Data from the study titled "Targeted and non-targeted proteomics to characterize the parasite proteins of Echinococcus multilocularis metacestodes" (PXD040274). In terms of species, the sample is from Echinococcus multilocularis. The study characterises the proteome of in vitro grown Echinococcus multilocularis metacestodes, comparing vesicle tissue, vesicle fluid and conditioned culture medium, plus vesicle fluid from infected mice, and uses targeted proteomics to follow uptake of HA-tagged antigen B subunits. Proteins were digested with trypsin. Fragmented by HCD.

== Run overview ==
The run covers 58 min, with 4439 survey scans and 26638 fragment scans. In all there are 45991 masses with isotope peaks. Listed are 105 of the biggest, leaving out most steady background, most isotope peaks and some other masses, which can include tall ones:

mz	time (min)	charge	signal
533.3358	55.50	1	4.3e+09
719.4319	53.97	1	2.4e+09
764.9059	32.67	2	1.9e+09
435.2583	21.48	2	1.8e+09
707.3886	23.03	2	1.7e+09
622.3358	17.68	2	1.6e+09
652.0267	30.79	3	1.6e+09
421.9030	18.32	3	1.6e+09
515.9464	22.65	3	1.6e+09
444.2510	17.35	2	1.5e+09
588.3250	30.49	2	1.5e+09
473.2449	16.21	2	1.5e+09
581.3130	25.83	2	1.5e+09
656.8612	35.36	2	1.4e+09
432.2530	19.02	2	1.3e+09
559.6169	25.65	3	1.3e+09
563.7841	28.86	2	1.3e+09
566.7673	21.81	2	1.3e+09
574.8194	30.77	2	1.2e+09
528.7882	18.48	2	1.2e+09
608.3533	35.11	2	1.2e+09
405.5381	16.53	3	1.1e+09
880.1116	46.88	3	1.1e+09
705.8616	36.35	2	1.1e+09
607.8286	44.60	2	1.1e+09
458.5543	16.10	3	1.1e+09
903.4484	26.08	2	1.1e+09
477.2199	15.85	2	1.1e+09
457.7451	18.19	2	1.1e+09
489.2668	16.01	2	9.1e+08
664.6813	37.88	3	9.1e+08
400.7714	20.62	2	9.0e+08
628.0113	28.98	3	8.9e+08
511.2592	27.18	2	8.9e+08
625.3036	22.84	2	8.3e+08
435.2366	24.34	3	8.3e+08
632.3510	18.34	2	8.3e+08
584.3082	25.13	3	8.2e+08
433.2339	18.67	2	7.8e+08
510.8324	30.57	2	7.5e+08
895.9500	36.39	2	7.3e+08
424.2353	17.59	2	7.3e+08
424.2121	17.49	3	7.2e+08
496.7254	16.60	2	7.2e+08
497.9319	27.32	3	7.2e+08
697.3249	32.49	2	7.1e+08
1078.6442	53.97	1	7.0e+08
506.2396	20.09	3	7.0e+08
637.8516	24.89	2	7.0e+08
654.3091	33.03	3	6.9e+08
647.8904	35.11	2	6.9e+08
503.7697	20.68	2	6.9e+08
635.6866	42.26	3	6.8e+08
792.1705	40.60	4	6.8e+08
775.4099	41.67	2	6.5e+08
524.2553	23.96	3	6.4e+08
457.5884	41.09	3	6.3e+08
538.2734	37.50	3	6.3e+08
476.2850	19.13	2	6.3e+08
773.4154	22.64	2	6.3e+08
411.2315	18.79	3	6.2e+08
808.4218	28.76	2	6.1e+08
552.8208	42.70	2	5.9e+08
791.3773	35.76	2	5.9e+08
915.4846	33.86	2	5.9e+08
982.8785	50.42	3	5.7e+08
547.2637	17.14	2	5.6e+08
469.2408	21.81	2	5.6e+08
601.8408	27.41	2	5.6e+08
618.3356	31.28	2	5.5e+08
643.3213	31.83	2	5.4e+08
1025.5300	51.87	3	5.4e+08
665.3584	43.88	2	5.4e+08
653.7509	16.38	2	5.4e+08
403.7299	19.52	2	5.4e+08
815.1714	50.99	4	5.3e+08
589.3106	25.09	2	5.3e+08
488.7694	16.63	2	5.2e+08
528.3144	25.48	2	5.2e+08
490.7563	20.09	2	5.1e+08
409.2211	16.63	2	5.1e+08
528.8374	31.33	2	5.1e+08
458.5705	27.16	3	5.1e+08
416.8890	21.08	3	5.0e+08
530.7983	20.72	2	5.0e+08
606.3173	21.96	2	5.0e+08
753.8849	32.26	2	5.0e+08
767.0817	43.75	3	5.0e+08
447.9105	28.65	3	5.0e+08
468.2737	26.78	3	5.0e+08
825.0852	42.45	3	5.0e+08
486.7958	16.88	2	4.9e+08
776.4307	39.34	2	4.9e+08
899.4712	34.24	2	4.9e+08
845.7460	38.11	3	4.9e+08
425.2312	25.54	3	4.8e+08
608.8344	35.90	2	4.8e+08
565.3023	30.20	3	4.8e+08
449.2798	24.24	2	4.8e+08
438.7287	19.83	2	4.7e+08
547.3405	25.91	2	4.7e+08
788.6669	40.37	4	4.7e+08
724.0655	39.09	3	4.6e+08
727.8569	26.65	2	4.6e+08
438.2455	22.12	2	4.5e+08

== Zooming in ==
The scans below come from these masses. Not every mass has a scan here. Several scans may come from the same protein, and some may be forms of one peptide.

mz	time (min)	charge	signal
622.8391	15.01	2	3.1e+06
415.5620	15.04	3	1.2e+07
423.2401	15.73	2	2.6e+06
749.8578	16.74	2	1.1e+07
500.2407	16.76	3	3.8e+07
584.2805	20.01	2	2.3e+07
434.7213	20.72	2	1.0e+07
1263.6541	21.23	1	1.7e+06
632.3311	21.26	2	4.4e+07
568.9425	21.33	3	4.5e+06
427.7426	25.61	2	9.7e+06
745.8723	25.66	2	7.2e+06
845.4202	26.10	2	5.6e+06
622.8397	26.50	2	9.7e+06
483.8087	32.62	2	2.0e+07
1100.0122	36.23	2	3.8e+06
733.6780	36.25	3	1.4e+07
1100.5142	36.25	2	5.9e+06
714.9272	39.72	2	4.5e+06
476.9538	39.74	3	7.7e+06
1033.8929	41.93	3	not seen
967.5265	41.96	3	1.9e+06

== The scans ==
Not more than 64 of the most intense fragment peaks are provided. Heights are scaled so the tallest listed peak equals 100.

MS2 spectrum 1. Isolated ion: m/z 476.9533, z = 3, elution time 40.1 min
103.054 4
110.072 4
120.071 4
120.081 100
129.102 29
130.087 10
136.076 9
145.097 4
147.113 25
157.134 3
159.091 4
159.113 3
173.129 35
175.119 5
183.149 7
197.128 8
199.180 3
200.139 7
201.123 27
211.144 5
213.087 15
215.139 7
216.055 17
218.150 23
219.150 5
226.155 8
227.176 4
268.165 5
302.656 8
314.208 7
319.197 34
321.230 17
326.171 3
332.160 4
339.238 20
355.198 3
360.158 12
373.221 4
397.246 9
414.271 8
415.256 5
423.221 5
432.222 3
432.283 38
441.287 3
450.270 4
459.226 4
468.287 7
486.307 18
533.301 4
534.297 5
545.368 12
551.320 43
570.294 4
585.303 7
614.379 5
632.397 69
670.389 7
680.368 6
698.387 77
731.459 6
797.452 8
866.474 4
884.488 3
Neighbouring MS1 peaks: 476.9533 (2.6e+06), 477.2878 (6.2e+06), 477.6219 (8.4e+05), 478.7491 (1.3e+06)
Ion assignments:
120.08 imm(F)
129.10 y1-18
130.09 y1-17
147.11 y1
183.15 internal PL-28
197.13 internal LT-18
199.18 internal IL-28
200.14 y2-18
201.12 y2-17
211.14 internal PL
213.09 internal PD
215.14 internal LT
218.15 y2
226.16 b2
227.18 internal IL
314.21 internal SIL
319.20 y3
321.23 b3-18
326.17 internal LPD
339.24 b3
360.16 internal PDF
414.27 y4-18
415.26 y4-17
423.22 internal PLPD
432.28 y4
459.23 internal PDFV
534.30 b5-17
545.37 y5
551.32 b5
570.29 internal PLPDF
632.40 y6
670.39 a6
680.37 b6-18
698.39 b6
731.46 y7
797.45 b7
866.47 b8-18
884.49 b8
Possible identities:
- KPLPDFVSILTAK: 99%

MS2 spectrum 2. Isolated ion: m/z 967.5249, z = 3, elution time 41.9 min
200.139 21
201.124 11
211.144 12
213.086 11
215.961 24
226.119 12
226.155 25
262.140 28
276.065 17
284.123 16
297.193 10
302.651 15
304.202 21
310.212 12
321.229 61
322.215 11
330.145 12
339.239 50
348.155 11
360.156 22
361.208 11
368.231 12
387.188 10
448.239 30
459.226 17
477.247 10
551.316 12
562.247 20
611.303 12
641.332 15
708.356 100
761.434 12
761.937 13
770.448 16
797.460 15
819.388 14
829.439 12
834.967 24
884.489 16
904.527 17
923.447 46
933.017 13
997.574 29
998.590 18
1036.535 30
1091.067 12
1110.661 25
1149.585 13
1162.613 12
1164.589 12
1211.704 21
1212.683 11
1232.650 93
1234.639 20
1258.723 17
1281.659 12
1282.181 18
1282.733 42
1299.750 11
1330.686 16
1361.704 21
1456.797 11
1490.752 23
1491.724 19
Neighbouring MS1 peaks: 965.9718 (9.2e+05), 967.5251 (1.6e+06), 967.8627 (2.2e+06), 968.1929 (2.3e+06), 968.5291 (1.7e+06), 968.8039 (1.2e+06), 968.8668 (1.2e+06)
Against scan 1, this peptide measures about 1471.71 Da heavier. Recurring here: scan 1's b2, b3, b5, b7 and b8.
Ion assignments:
200.14 internal AK
201.12 internal SI
211.14 internal PL
213.09 internal PD
226.12 internal QP
226.16 b2
262.14 y2
310.21 internal PVI
321.23 b3-18
322.22 b3-17
330.15 internal PYS-18
339.24 b3
348.16 internal PYS
360.16 internal PDF
361.21 y3
387.19 internal KEE
448.24 y4
459.23 internal PDFV
551.32 b5
562.25 internal PYSVD
611.30 y5
708.36 y6
761.43 b14-18^2
761.94 b14-17^2
770.45 b14^2
797.46 b7
819.39 y7-17
834.97 b15^2
884.49 b8
923.45 y8
933.02 b17^2
997.57 b9
1036.54 y9
1110.66 b10
1211.70 b11
1232.65 y11
1281.66 y23^2
1282.73 b12
1361.70 y12
1490.75 y13
Possible identities:
- KPLPDFVSILTAKEEPVISQPYSVDK: 99%

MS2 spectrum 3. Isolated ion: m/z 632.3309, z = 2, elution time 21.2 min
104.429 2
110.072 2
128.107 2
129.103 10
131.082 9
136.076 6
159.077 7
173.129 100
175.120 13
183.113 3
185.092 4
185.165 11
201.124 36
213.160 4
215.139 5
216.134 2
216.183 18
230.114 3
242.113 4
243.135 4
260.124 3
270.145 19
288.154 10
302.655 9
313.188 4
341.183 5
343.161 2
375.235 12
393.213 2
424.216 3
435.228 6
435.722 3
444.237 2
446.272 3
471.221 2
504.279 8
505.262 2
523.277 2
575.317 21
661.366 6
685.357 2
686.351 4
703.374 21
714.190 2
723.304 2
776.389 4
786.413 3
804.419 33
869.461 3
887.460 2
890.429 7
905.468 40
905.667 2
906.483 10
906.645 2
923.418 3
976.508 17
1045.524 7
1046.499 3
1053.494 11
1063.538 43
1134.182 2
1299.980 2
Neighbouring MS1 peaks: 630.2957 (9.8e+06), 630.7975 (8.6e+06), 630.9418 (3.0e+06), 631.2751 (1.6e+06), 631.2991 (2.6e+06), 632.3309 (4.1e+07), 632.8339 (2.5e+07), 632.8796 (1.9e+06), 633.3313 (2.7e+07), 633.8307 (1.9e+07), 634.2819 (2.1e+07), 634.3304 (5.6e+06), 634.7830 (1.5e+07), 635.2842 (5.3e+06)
Ion assignments:
131.08 internal SA-28
159.08 internal SA
173.13 a2
175.12 y1
183.11 b2-18
201.12 b2
230.11 internal TQ
242.11 internal SAT-18
260.12 internal SAT
270.15 b3-18
288.15 b3
341.18 b4-18
375.24 y3
444.24 y8-18^2
504.28 y4
575.32 y5
685.36 y6-18
686.35 y6-17
703.37 y6
786.41 y7-18
804.42 y7
887.46 y8-18
905.47 y8
976.51 y9
1045.52 y10-18
1046.50 y10-17
1063.54 y10
Possible identities:
- SLSATTQAESLR: 99%

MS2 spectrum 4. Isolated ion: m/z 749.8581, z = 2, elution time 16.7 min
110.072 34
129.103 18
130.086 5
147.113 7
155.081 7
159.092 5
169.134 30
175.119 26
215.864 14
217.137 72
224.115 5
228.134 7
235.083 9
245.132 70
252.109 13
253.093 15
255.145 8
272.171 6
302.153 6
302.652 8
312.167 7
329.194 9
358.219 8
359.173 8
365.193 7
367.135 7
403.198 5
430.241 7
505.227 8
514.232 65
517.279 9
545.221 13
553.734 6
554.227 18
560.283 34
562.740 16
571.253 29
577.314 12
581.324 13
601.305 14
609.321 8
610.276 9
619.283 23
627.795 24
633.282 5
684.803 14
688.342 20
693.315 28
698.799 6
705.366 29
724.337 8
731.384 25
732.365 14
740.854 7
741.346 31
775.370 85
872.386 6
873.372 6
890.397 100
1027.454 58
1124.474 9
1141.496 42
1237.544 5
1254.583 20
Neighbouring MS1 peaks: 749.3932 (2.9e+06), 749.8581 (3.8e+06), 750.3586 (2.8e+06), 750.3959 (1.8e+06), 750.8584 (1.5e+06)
Ion assignments:
110.07 imm(H)
155.08 internal GP
175.12 y1
217.14 a2
224.12 internal NH-28
228.13 internal LN
245.13 b2
252.11 internal NH
253.09 internal HD
255.15 y2-17
272.17 y2
312.17 y3-17
329.19 y3
358.22 b3
359.17 internal MLN
365.19 internal LNH
367.14 internal NHD
430.24 y4
505.23 y10-18^2
514.23 y10^2
562.74 y11-17^2
571.25 y11^2
581.32 a5
601.31 y6
609.32 b5
619.28 y12-17^2
627.80 y12^2
684.80 y13-17^2
688.34 y7
693.32 y13^2
740.85 prec-18^2
741.35 prec-17^2
775.37 y8
872.39 y9-18
873.37 y9-17
890.40 y9
1027.45 y10
1124.47 y11-17
1141.50 y11
1254.58 y12
Possible identities:
- IMLNHDSSGNTGPR: 99%

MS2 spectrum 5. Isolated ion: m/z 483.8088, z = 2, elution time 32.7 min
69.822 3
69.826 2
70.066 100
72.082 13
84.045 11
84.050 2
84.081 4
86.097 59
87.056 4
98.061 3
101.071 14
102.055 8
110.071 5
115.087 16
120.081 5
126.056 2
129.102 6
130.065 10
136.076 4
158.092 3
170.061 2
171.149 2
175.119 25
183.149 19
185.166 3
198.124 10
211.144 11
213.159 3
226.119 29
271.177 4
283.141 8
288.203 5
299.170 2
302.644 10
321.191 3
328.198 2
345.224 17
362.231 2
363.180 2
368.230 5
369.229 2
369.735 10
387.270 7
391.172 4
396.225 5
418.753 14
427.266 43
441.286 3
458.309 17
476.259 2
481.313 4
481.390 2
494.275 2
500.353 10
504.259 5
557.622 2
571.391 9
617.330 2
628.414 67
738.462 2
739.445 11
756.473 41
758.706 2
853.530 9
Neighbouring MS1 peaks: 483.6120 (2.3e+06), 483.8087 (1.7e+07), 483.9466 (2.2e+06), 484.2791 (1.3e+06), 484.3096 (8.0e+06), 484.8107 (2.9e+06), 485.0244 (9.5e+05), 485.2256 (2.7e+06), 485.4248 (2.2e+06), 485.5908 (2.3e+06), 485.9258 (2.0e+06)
Ion assignments:
70.07 imm(P)
84.05 imm(Q-17)
86.10 imm(L/I)
101.07 imm(Q)
158.09 y1-17
175.12 y1
183.15 a2
198.12 internal PQ-28
211.14 b2
226.12 internal PQ
271.18 y2-17
283.14 internal PQG
288.20 y2
299.17 internal QGI
321.19 b3-18
328.20 y3-17
345.22 y3
368.23 a4
396.23 b4
418.75 y8-17^2
427.27 y8^2
441.29 y4-17
458.31 y4
571.39 y5
628.41 y6
739.45 y7-17
756.47 y7
853.53 y8
Possible identities:
- LPQGILGIR: 99%

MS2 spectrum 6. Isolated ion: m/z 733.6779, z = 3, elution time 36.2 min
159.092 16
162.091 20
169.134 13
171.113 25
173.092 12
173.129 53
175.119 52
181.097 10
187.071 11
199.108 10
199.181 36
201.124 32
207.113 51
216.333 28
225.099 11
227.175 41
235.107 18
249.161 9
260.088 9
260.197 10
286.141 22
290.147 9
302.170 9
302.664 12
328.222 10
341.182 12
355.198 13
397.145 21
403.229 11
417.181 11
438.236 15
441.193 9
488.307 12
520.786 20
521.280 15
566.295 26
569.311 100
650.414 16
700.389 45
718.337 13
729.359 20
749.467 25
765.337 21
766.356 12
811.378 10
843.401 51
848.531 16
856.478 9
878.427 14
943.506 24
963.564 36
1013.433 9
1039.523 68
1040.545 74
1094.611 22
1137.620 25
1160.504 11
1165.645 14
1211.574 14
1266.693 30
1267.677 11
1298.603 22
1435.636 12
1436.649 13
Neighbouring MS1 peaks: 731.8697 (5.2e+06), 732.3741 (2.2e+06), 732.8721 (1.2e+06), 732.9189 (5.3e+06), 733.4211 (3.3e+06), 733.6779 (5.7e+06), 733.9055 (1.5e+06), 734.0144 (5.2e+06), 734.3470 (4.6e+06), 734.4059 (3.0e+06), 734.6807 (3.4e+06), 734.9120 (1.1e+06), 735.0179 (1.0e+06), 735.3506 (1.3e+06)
Ion assignments:
175.12 y1
207.11 a2
235.11 b2
260.09 internal SDG
286.14 internal DGL
290.15 y2
397.15 internal HSGD
403.23 y3
417.18 internal DGLM
566.30 y4
718.34 y12^2
729.36 y5
766.36 y13-17^2
843.40 y6
1039.52 y8
1160.50 b11
1211.57 y10
1298.60 y11
Possible identities:
- FSDGLMIHSGDPVNYYIDR: 99%
Looks chimeric with: LLTPPSGVPDDLIK, 2+, precursor 732.92. Ions: b2 227.18, y2 260.20, b3 328.22, y4 488.31, y6 700.39, y8 856.48, y9 943.51, y11 1137.62

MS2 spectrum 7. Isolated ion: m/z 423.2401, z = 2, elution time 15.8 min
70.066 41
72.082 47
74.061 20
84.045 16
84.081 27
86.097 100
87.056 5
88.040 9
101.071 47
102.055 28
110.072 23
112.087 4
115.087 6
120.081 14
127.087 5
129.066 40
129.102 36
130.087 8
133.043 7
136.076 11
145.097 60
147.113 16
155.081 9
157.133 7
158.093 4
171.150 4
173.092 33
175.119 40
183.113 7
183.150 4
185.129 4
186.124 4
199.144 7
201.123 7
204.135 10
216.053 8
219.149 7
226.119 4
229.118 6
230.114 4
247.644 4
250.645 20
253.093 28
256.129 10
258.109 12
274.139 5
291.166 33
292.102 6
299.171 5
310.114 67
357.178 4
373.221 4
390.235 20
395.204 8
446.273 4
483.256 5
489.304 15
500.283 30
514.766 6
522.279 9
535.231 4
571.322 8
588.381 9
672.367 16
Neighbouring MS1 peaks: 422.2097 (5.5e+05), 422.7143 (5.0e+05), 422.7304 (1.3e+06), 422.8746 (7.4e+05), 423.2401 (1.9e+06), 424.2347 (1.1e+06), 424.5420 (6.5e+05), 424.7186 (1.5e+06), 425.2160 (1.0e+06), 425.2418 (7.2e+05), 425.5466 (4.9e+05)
Ion assignments:
72.08 imm(V)
84.05 imm(E-18)
84.08 imm(K-17)
101.07 a2
102.06 imm(E)
129.07 b2
129.10 y1-18
130.09 y1-17
147.11 y1
186.12 y2-18
204.14 y2
230.11 a3
258.11 b3
274.14 y3-17
291.17 y3
357.18 b4
390.24 y4
489.30 y5
Possible identities:
- GAEVVVSGK: 99%

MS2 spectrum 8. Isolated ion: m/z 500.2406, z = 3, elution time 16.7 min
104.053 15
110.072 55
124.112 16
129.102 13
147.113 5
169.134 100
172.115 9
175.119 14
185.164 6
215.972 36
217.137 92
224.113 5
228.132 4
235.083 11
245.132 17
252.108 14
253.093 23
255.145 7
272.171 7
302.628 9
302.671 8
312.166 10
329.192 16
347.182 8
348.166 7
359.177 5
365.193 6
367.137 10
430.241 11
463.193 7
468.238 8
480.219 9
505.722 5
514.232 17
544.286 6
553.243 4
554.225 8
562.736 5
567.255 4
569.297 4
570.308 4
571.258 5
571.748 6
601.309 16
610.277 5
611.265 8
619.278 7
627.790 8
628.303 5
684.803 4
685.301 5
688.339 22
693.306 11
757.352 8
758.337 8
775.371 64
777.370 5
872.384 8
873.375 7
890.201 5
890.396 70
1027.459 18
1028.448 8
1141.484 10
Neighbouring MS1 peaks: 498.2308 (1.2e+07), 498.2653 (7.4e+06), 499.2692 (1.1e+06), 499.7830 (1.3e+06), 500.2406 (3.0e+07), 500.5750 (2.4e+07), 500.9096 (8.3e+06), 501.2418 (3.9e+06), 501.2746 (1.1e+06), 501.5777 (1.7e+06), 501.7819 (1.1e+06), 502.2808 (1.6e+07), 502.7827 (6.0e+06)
Same neutral mass as scan 4, in a different charge state and at about the same time. Recurring here: scan 4's y8, y9, y10, y10^2, y11, y11^2, y12^2 and y13^2.
Ion assignments:
104.05 imm(M)
110.07 imm(H)
175.12 y1
217.14 a2
224.11 internal NH-28
245.13 b2
252.11 internal NH
253.09 internal HD
255.15 y2-17
272.17 y2
312.17 y3-17
329.19 y3
359.18 internal MLN
365.19 internal LNH
367.14 internal NHD
430.24 y4
480.22 internal LNHD
505.72 y10-17^2
514.23 y10^2
544.29 y5
562.74 y11-17^2
571.26 y11^2
601.31 y6
619.28 y12-17^2
627.79 y12^2
684.80 y13-17^2
685.30 y13-17^2 isotope
688.34 y7
693.31 y13^2
757.35 y8-18
758.34 y8-17
775.37 y8
872.38 y9-18
873.38 y9-17
890.40 y9
1027.46 y10
1141.48 y11
Possible identities:
- IMLNHDSSGNTGPR: 99%

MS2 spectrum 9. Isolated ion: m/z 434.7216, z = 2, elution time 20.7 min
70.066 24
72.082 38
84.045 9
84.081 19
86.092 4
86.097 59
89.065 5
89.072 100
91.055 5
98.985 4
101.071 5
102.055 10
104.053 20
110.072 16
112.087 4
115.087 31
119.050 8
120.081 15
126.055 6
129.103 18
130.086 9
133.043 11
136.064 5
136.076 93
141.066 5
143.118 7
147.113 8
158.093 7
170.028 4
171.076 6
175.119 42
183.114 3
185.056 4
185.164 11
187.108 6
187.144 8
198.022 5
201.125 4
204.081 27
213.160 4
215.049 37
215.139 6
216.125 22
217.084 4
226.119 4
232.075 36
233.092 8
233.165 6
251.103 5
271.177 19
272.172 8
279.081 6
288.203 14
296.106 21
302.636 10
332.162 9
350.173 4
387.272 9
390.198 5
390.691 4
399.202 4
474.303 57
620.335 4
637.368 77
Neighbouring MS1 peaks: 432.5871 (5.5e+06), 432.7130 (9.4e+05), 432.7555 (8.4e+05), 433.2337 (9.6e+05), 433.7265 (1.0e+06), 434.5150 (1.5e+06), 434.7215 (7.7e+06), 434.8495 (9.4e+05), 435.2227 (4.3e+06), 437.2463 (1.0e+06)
Ion assignments:
72.08 imm(V)
86.10 imm(L/I)
112.09 imm(R-17)
133.04 imm(C(cam))
136.08 imm(Y)
158.09 y1-17
175.12 y1
185.16 internal VL-28
187.11 internal SV
204.08 a2
213.16 internal VL
232.08 b2
233.09 internal YS-18
251.10 internal YS
271.18 y2-17
288.20 y2
332.16 internal YSV-18
350.17 internal YSV
387.27 y3
390.20 y6-18^2
390.69 y6-17^2
399.20 y6^2
474.30 y4
620.34 y5-17
637.37 y5
Possible identities:
- AC[Carbamidomethyl]YSVLR: 99%

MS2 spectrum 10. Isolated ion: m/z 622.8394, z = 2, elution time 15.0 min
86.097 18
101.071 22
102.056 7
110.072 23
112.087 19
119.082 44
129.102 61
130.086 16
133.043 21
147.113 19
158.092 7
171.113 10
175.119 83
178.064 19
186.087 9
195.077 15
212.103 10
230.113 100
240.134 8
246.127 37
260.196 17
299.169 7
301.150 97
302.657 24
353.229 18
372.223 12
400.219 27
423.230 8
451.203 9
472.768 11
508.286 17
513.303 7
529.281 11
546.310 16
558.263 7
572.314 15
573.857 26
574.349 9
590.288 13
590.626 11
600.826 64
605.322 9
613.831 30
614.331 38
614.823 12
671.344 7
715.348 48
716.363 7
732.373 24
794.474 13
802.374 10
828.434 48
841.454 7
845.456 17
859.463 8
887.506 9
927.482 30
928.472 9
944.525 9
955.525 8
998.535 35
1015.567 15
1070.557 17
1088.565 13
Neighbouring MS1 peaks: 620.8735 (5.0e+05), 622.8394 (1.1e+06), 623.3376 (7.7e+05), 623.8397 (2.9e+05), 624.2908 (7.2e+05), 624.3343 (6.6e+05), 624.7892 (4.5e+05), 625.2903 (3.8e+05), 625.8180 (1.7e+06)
Ion assignments:
86.10 imm(L/I)
101.07 imm(Q)
102.06 imm(E)
112.09 imm(R-17)
158.09 y1-17
171.11 internal AV
175.12 y1
212.10 b2-18
230.11 b2
299.17 internal QAV
301.15 b3
372.22 a4
400.22 b4
423.23 y7^2
472.77 y8^2
508.29 y9^2
513.30 b5
529.28 y4-17
546.31 y4
572.31 y10^2
613.83 prec-18^2
614.33 prec-17^2
715.35 y6-17
732.37 y6
828.43 y7-17
845.46 y7
944.53 y8
998.54 y9-17
1015.57 y9
1070.56 b10
Possible identities:
- TQAVLGEQSRR: 99%

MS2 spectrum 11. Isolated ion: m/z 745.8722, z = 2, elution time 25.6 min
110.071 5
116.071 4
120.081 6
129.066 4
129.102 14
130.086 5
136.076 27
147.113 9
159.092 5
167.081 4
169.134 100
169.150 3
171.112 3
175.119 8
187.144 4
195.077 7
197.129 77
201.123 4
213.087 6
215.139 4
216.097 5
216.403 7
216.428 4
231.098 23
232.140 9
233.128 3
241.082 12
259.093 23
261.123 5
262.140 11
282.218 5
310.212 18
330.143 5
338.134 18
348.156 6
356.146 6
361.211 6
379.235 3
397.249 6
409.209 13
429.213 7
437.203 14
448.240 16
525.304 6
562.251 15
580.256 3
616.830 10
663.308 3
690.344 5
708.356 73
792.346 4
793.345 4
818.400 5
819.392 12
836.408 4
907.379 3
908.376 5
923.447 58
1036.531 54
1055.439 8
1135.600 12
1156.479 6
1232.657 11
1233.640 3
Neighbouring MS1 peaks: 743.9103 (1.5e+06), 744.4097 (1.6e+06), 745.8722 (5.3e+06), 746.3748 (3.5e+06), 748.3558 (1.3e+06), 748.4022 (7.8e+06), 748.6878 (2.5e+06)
Relative to scan 2, this peptide measures about 1409.82 Da lighter. Shared peaks include scan 2's y2, y3, y4, y6, y8, y9 and y11.
Ion assignments:
129.10 y1-18
130.09 y1-17
136.08 imm(Y)
147.11 y1
169.13 internal PV-28
197.13 internal PV
201.12 internal IS
216.10 internal SQ
231.10 a2
233.13 internal PY-28
241.08 b2-18
259.09 b2
261.12 internal PY
262.14 y2
310.21 internal PVI
330.14 internal PYS-18
338.13 b3-18
348.16 internal PYS
356.15 b3
361.21 y3
437.20 b4-18
448.24 y4
525.30 internal PVISQ
562.25 internal PYSVD
616.83 y11^2
690.34 y6-18
708.36 y6
818.40 y7-18
819.39 y7-17
836.41 y7
923.45 y8
1036.53 y9
1135.60 y10
1232.66 y11
Possible identities:
- EEPVISQPYSVDK: 99%

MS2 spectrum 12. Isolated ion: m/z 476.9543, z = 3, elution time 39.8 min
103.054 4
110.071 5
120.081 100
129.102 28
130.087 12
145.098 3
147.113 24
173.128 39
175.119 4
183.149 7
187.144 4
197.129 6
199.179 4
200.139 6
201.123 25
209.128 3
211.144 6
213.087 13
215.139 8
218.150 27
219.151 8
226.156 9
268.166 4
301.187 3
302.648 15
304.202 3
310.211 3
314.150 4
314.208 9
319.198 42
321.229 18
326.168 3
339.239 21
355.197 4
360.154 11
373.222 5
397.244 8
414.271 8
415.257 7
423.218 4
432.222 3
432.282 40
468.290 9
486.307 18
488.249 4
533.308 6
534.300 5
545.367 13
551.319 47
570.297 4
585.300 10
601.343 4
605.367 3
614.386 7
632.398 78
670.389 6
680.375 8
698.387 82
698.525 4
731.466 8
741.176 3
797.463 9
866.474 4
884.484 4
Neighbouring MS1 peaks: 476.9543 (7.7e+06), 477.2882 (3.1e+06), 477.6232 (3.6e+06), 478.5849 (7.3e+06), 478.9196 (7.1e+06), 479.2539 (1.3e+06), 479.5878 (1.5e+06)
The same precursor as scan 1 and at about the same time. The peaks in common include scan 1's b8, y1, y2, y3, y4, y5, y6 and y7.
Ion assignments:
120.08 imm(F)
129.10 y1-18
130.09 y1-17
147.11 y1
183.15 internal PL-28
187.14 internal LT-28
197.13 internal LT-18
200.14 y2-18
201.12 y2-17
209.13 b2-17
211.14 internal PL
213.09 internal PD
215.14 internal LT
218.15 y2
226.16 b2
301.19 y3-18
314.21 internal SIL
319.20 y3
321.23 b3-18
339.24 b3
360.15 internal PDF
414.27 y4-18
415.26 y4-17
432.28 y4
533.31 b5-18
545.37 y5
551.32 b5
614.39 y6-18
632.40 y6
670.39 a6
680.38 b6-18
698.39 b6
731.47 y7
797.46 b7
866.47 b8-18
884.48 b8
Possible identities:
- KPLPDFVSILTAK: 99%

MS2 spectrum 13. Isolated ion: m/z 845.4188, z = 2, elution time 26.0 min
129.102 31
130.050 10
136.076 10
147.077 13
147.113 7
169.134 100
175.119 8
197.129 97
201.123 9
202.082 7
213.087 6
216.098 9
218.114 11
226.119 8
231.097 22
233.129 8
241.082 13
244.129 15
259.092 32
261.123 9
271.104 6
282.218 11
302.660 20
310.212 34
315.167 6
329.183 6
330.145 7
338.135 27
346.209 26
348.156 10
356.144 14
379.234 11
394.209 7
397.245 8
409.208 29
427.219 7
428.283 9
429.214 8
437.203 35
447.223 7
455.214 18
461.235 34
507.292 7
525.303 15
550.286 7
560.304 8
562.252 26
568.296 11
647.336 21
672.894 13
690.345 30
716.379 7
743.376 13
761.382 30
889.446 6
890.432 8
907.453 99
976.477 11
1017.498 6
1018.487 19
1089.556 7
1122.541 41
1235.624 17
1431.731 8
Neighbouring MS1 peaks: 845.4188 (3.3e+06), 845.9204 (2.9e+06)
Compared with scan 11, the neutral mass is about 199.09 Da heavier. Recurring here: scan 11's b2 and b3. Shifted by that mass: that scan's y1 to 346.21 (y3 here), y2 to 461.24 (y4 here), y3 to 560.30 (y5 here), y4 to 647.34 (y6 here), y6 to 907.45 (y8 here).
Ion assignments:
130.05 y1-17
136.08 imm(Y)
147.08 y1
169.13 internal PV-28
197.13 internal PV
201.12 internal IS
216.10 internal SQ
218.11 y2
226.12 internal QP
231.10 a2
233.13 internal PY-28
241.08 b2-18
244.13 internal DK
259.09 b2
261.12 internal PY
310.21 internal PVI
315.17 internal DKA
329.18 y3-17
330.15 internal PYS-18
338.14 b3-18
346.21 y3
348.16 internal PYS
356.14 b3
397.25 internal PVIS
427.22 a4
437.20 b4-18
447.22 internal PYSV
455.21 b4
461.24 y4
525.30 internal PVISQ
550.29 b5-18
560.30 y5
562.25 internal PYSVD
568.30 b5
647.34 y6
690.35 internal PYSVDK
716.38 y13^2
889.45 y8-18
890.43 y8-17
907.45 y8
1017.50 y9-18
1018.49 y9-17
1122.54 y10
1235.62 y11
Possible identities:
- EEPVISQPYSVDKAQ: 99%

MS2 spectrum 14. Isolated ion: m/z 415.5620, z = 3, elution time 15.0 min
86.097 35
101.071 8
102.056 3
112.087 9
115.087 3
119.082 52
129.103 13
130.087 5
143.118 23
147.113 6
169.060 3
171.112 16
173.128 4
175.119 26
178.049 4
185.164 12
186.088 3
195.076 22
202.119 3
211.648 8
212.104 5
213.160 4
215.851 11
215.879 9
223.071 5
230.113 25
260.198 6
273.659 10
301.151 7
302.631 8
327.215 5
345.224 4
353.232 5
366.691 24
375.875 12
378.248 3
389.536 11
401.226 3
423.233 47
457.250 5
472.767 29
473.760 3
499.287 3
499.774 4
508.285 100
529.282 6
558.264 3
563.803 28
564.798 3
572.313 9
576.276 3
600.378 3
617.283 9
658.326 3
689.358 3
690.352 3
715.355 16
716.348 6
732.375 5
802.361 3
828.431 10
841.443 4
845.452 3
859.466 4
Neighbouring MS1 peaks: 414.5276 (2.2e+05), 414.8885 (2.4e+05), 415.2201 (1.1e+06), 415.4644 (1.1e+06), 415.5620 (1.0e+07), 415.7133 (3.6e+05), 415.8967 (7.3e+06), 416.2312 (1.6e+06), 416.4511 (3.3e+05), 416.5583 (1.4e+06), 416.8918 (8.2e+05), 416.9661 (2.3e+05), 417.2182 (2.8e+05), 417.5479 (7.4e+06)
The same neutral mass as scan 10, at another charge and at about the same time. Recurring here: scan 10's b3, y1, y6, y7, y7^2, y8^2, y9^2 and y10^2.
Ion assignments:
86.10 imm(L/I)
101.07 imm(Q)
102.06 imm(E)
112.09 imm(R-17)
143.12 internal AV-28
171.11 internal AV
175.12 y1
185.16 internal VL-28
202.12 a2
212.10 b2-18
213.16 internal VL
230.11 b2
273.66 y4^2
301.15 b3
366.69 y6^2
401.23 y3-17
423.23 y7^2
472.77 y8^2
499.77 y9-17^2
508.29 y9^2
529.28 y4-17
563.80 y10-17^2
572.31 y10^2
658.33 y5-17
715.36 y6-17
732.38 y6
828.43 y7-17
845.45 y7
Possible identities:
- TQAVLGEQSRR: 99%

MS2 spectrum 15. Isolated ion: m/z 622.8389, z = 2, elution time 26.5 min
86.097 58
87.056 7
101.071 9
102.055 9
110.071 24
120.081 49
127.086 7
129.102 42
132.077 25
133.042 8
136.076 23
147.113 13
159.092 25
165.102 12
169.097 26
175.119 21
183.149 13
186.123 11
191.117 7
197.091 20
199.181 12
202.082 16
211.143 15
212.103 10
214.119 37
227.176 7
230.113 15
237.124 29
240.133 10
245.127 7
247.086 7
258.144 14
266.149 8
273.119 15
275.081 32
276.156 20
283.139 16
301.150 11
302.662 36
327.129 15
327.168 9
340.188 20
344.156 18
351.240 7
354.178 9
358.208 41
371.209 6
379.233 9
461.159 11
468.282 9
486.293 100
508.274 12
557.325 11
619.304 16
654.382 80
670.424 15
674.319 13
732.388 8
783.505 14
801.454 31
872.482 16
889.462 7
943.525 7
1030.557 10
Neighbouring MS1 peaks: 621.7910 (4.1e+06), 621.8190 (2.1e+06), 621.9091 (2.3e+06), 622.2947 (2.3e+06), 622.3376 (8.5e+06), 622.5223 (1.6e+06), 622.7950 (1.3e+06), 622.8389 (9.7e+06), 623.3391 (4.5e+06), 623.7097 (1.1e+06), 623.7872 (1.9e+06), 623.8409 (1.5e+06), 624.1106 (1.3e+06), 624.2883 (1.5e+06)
The same neutral mass as scan 14, in a different charge state, but 11 min later. Recurring here: that scan's b2, b3, y1 and y6.
Ion assignments:
86.10 imm(L/I)
101.07 imm(Q)
102.06 imm(E)
175.12 y1
212.10 b2-18
230.11 b2
283.14 b3-18
301.15 b3
732.39 y6
Possible identities:
- TQAVLGEQSRR: 65%

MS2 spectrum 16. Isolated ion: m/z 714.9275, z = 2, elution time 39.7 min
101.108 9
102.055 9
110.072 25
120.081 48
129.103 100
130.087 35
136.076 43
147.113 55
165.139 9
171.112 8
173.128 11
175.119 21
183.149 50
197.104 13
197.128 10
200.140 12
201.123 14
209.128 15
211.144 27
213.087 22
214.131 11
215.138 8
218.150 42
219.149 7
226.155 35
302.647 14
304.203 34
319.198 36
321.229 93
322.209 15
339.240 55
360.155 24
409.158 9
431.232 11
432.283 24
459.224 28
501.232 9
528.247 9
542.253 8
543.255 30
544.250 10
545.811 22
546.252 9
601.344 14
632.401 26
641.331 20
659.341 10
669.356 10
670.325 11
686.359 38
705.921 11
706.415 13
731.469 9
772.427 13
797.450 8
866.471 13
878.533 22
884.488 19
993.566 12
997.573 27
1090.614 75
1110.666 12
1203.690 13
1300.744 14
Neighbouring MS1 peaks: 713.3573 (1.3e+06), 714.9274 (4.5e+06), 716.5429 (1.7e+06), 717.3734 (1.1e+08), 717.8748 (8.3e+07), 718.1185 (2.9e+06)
Same neutral mass as scan 12, in a different charge state and at about the same time. The peaks in common include that scan's b7, b8, y1, y2, y3, y4, y6 and y7.
Ion assignments:
101.11 a1
120.08 imm(F)
129.10 y1-18
130.09 y1-17
147.11 y1
183.15 internal PL-28
197.13 internal LT-18
200.14 y2-18
201.12 y2-17
209.13 b2-17
211.14 internal PL
213.09 internal PD
215.14 internal LT
218.15 y2
226.16 b2
319.20 y3
321.23 b3-18
322.21 b3-17
339.24 b3
360.16 internal PDF
432.28 y4
459.22 internal PDFV
545.81 y10^2
546.25 internal PDFVS
632.40 y6
659.34 internal PDFVSI
705.92 prec-18^2
706.42 prec-17^2
731.47 y7
797.45 b7
866.47 b8-18
878.53 y8
884.49 b8
993.57 y9
997.57 b9
1090.61 y10
1110.67 b10
1203.69 y11
1300.74 y12
Possible identities:
- KPLPDFVSILTAK: 99%

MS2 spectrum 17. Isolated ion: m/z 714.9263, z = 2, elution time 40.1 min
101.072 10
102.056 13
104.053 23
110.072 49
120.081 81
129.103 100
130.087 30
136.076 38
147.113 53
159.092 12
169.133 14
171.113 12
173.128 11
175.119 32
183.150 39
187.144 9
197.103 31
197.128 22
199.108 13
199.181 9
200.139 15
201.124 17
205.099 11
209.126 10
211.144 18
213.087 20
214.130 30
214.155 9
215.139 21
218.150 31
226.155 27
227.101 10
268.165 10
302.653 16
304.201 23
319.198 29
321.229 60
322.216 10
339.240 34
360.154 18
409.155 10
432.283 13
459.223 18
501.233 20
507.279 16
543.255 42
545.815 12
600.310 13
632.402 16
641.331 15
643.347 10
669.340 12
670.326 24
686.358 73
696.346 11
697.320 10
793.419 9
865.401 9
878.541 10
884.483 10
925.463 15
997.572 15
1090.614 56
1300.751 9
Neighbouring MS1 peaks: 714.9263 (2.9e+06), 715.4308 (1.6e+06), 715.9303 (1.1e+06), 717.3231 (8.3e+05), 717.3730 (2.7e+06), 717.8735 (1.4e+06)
Same neutral mass as scan 1, in a different charge state and at about the same time. The peaks in common include that scan's b2, b3, b8, y1, y2, y3, y4 and y6.
Ion assignments:
120.08 imm(F)
129.10 y1-18
130.09 y1-17
147.11 y1
200.14 y2-18
201.12 y2-17
209.13 b2-17
218.15 y2
226.16 b2
319.20 y3
321.23 b3-18
322.22 b3-17
339.24 b3
360.15 internal PDF
432.28 y4
459.22 internal PDFV
545.82 y10^2
632.40 y6
878.54 y8
884.48 b8
997.57 b9
1090.61 y10
1300.75 y12
Possible identities:
- KPLPDFVSILTAK: 99%

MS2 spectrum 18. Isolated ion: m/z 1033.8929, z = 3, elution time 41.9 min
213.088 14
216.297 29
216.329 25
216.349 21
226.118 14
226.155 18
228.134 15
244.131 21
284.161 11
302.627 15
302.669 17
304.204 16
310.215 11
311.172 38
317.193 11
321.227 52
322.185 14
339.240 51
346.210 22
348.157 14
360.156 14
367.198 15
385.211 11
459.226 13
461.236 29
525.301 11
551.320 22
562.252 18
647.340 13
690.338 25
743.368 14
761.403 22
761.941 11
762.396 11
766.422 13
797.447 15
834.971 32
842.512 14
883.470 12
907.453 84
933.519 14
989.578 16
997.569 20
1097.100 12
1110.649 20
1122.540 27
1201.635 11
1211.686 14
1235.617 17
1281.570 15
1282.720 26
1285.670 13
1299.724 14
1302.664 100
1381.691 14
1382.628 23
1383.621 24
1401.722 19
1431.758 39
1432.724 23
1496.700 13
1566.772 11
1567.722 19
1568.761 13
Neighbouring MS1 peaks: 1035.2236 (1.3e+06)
Against scan 2, the neutral mass is about 199.10 Da heavier. Shared peaks include scan 2's b3, b5, b7, b9, b10, b11, b12 and b15^2. Shifted by that mass: scan 2's y2 to 461.24 (y4 here), y4 to 647.34 (y6 here), y6 to 907.45 (y8 here), y8 to 1122.54 (y10 here), y9 to 1235.62 (y11 here).
Ion assignments:
213.09 internal PD
226.12 internal QP
226.16 b2
244.13 internal DK
310.22 internal PVI
321.23 b3-18
339.24 b3
346.21 y3
348.16 internal PYS
360.16 internal PDF
459.23 internal PDFV
461.24 y4
525.30 internal PVISQ
551.32 b5
562.25 internal PYSVD
647.34 y6
761.94 b14-17^2
797.45 b7
834.97 b15^2
907.45 y8
989.58 b18^2
997.57 b9
1097.10 b20^2
1110.65 b10
1122.54 y10
1201.64 y22^2
1211.69 b11
1235.62 y11
1282.72 b12
1431.76 y13
Possible identities:
- KPLPDFVSILTAKEEPVISQPYSVDKAQ: 98%

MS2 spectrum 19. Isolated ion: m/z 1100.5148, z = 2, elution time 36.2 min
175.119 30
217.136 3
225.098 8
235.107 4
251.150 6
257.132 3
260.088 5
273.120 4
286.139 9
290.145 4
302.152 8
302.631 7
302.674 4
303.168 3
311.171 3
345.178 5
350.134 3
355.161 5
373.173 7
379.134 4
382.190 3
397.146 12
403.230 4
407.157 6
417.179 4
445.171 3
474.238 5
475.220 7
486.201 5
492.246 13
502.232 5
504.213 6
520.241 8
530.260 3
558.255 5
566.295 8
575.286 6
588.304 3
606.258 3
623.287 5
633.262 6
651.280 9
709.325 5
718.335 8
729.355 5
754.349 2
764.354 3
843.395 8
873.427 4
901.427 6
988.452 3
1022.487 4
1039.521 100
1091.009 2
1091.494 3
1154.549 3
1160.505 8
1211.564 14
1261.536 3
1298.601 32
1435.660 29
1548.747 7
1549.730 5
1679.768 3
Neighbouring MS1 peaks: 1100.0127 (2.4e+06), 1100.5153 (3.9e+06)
Ion assignments:
175.12 y1
225.10 internal HS
235.11 b2
251.15 internal IH
260.09 internal SDG
273.12 y2-17
286.14 internal DGL
290.15 y2
302.15 internal GLM
311.17 internal PVN
350.13 b3
373.17 internal SDGL
382.19 internal MIH
397.15 internal HSGD
403.23 y3
407.16 b4
417.18 internal DGLM
474.24 internal PVNY
492.25 a5
502.23 b5-18
520.24 b5
566.30 y4
623.29 a6
633.26 b6-18
651.28 b6
709.33 y12-18^2
718.34 y12^2
729.36 y5
764.35 b7
843.40 y6
873.43 a8
901.43 b8
988.45 b9
1022.49 y8-17
1039.52 y8
1091.01 prec-18^2
1091.49 prec-17^2
1154.55 y9
1160.51 b11
1211.56 y10
1298.60 y11
1435.66 y12
1548.75 y13
1679.77 y14
Possible identities:
- FSDGLMIHSGDPVNYYIDR isolated at M+1: 99%

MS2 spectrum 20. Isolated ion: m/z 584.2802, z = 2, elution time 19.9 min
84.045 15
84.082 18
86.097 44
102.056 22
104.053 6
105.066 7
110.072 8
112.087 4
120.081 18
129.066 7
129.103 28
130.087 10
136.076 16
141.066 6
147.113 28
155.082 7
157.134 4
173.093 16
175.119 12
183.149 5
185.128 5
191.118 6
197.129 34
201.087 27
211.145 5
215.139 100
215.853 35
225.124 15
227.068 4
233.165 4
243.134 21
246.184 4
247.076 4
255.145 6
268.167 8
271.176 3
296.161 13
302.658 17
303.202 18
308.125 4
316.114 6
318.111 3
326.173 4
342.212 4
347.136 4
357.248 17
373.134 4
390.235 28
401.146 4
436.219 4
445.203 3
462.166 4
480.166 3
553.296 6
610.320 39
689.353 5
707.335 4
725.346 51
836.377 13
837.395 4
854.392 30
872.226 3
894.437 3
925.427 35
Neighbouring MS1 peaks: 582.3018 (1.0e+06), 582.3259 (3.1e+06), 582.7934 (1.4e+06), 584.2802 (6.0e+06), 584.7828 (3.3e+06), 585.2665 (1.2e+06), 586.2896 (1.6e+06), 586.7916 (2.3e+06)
Ion assignments:
84.05 imm(E-18)
84.08 imm(K-17)
86.10 imm(L/I)
102.06 a1
129.10 y1-18
130.09 y1-17
136.08 imm(Y)
147.11 y1
157.13 internal LA-28
173.09 internal AE-28
185.13 internal LA
201.09 internal AE
215.14 a2
225.12 b2-18
243.13 b2
246.18 y2
296.16 b3-18
303.20 y3
308.13 internal GYS
316.11 internal AED
373.13 internal AEDG
390.24 y4
553.30 y5
610.32 y6
707.34 y7-18
725.35 y7
836.38 y8-18
854.39 y8
925.43 y9
Possible identities:
- ELAEDGYSGVK: 99%

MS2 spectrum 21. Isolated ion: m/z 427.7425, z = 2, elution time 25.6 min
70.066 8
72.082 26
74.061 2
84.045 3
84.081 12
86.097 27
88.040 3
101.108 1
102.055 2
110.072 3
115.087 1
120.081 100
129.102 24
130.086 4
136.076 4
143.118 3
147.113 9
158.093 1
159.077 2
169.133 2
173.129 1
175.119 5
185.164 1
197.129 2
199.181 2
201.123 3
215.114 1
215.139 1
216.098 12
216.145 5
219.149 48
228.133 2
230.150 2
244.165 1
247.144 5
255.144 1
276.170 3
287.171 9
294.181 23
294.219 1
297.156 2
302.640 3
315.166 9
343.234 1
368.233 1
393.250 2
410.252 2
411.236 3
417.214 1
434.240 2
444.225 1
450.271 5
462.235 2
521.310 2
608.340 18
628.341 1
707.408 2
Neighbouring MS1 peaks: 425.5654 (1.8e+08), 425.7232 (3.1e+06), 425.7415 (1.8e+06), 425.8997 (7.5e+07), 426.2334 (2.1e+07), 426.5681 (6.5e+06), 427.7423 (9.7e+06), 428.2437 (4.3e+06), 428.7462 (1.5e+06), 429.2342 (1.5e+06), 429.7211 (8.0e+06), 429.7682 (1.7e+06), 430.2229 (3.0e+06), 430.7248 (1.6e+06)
Ion assignments:
72.08 imm(V)
84.08 imm(K-17)
101.11 imm(K)
120.08 imm(F)
129.10 y1-18
130.09 y1-17
147.11 y1
159.08 internal SA
216.10 internal SAG
219.15 a2
228.13 internal AGV
247.14 b2
276.17 y2-18
294.18 y2
315.17 internal VSAG
393.25 y3
434.24 a5
444.23 b5-18
450.27 y4
462.24 b5
521.31 y5
608.34 y6
707.41 y7
Possible identities:
- FVSAGVFK: 99%

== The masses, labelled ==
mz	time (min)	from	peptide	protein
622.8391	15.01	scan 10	TQAVLGEQSRR	40S ribosomal protein S3 (A0A068XTZ1)
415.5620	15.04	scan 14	TQAVLGEQSRR	40S ribosomal protein S3 (A0A068XTZ1)
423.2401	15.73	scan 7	GAEVVVSGK	40S ribosomal protein S3 (A0A068XTZ1)
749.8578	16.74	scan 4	IMLNHDSSGNTGPR	40S ribosomal protein S3 (A0A068XTZ1)
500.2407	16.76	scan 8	IMLNHDSSGNTGPR	40S ribosomal protein S3 (A0A068XTZ1)
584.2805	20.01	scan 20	ELAEDGYSGVK	40S ribosomal protein S3 (A0A068XTZ1)
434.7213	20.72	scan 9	AC[Carbamidomethyl]YSVLR	40S ribosomal protein S3 (A0A068XTZ1)
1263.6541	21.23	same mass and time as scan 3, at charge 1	SLSATTQAESLR	40S ribosomal protein S3 (A0A068XTZ1)
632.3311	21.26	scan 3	SLSATTQAESLR	40S ribosomal protein S3 (A0A068XTZ1)
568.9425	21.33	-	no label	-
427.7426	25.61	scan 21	FVSAGVFK	40S ribosomal protein S3 (A0A068XTZ1)
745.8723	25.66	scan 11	EEPVISQPYSVDK	40S ribosomal protein S3 (A0A068XTZ1)
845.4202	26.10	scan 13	EEPVISQPYSVDKAQ	40S ribosomal protein S3 (A0A068XTZ1)
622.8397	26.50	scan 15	TQAVLGEQSRR (uncertain)	40S ribosomal protein S3 (A0A068XTZ1), if the peptide is right
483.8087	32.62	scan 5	LPQGILGIR	40S ribosomal protein S3 (A0A068XTZ1)
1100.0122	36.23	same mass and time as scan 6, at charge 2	FSDGLMIHSGDPVNYYIDR	40S ribosomal protein S3 (A0A068XTZ1)
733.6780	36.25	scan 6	FSDGLMIHSGDPVNYYIDR	40S ribosomal protein S3 (A0A068XTZ1)
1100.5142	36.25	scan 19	FSDGLMIHSGDPVNYYIDR isolated at M+1	40S ribosomal protein S3 (A0A068XTZ1)
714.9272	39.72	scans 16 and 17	KPLPDFVSILTAK	40S ribosomal protein S3 (A0A068XTZ1)
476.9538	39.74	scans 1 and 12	KPLPDFVSILTAK	40S ribosomal protein S3 (A0A068XTZ1)
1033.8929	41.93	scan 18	KPLPDFVSILTAKEEPVISQPYSVDKAQ	40S ribosomal protein S3 (A0A068XTZ1)
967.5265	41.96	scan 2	KPLPDFVSILTAKEEPVISQPYSVDK	40S ribosomal protein S3 (A0A068XTZ1)

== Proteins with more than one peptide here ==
- Scans 1, 2, 3, 4, 5, 6, 7, 8, 9, 10, 11, 12, 13, 14, 16, 17, 18, 19, 20 and 21: 14 peptides of 40S ribosomal protein S3 (EmuJ_001167300, A0A068XTZ1). These scans cover residues 13-20, 30-40, 57-67, 96-107, 119-125, 134-142, 153-171, 178-186 and 189-230 of its 230 residues. Scan 15 may belong here too.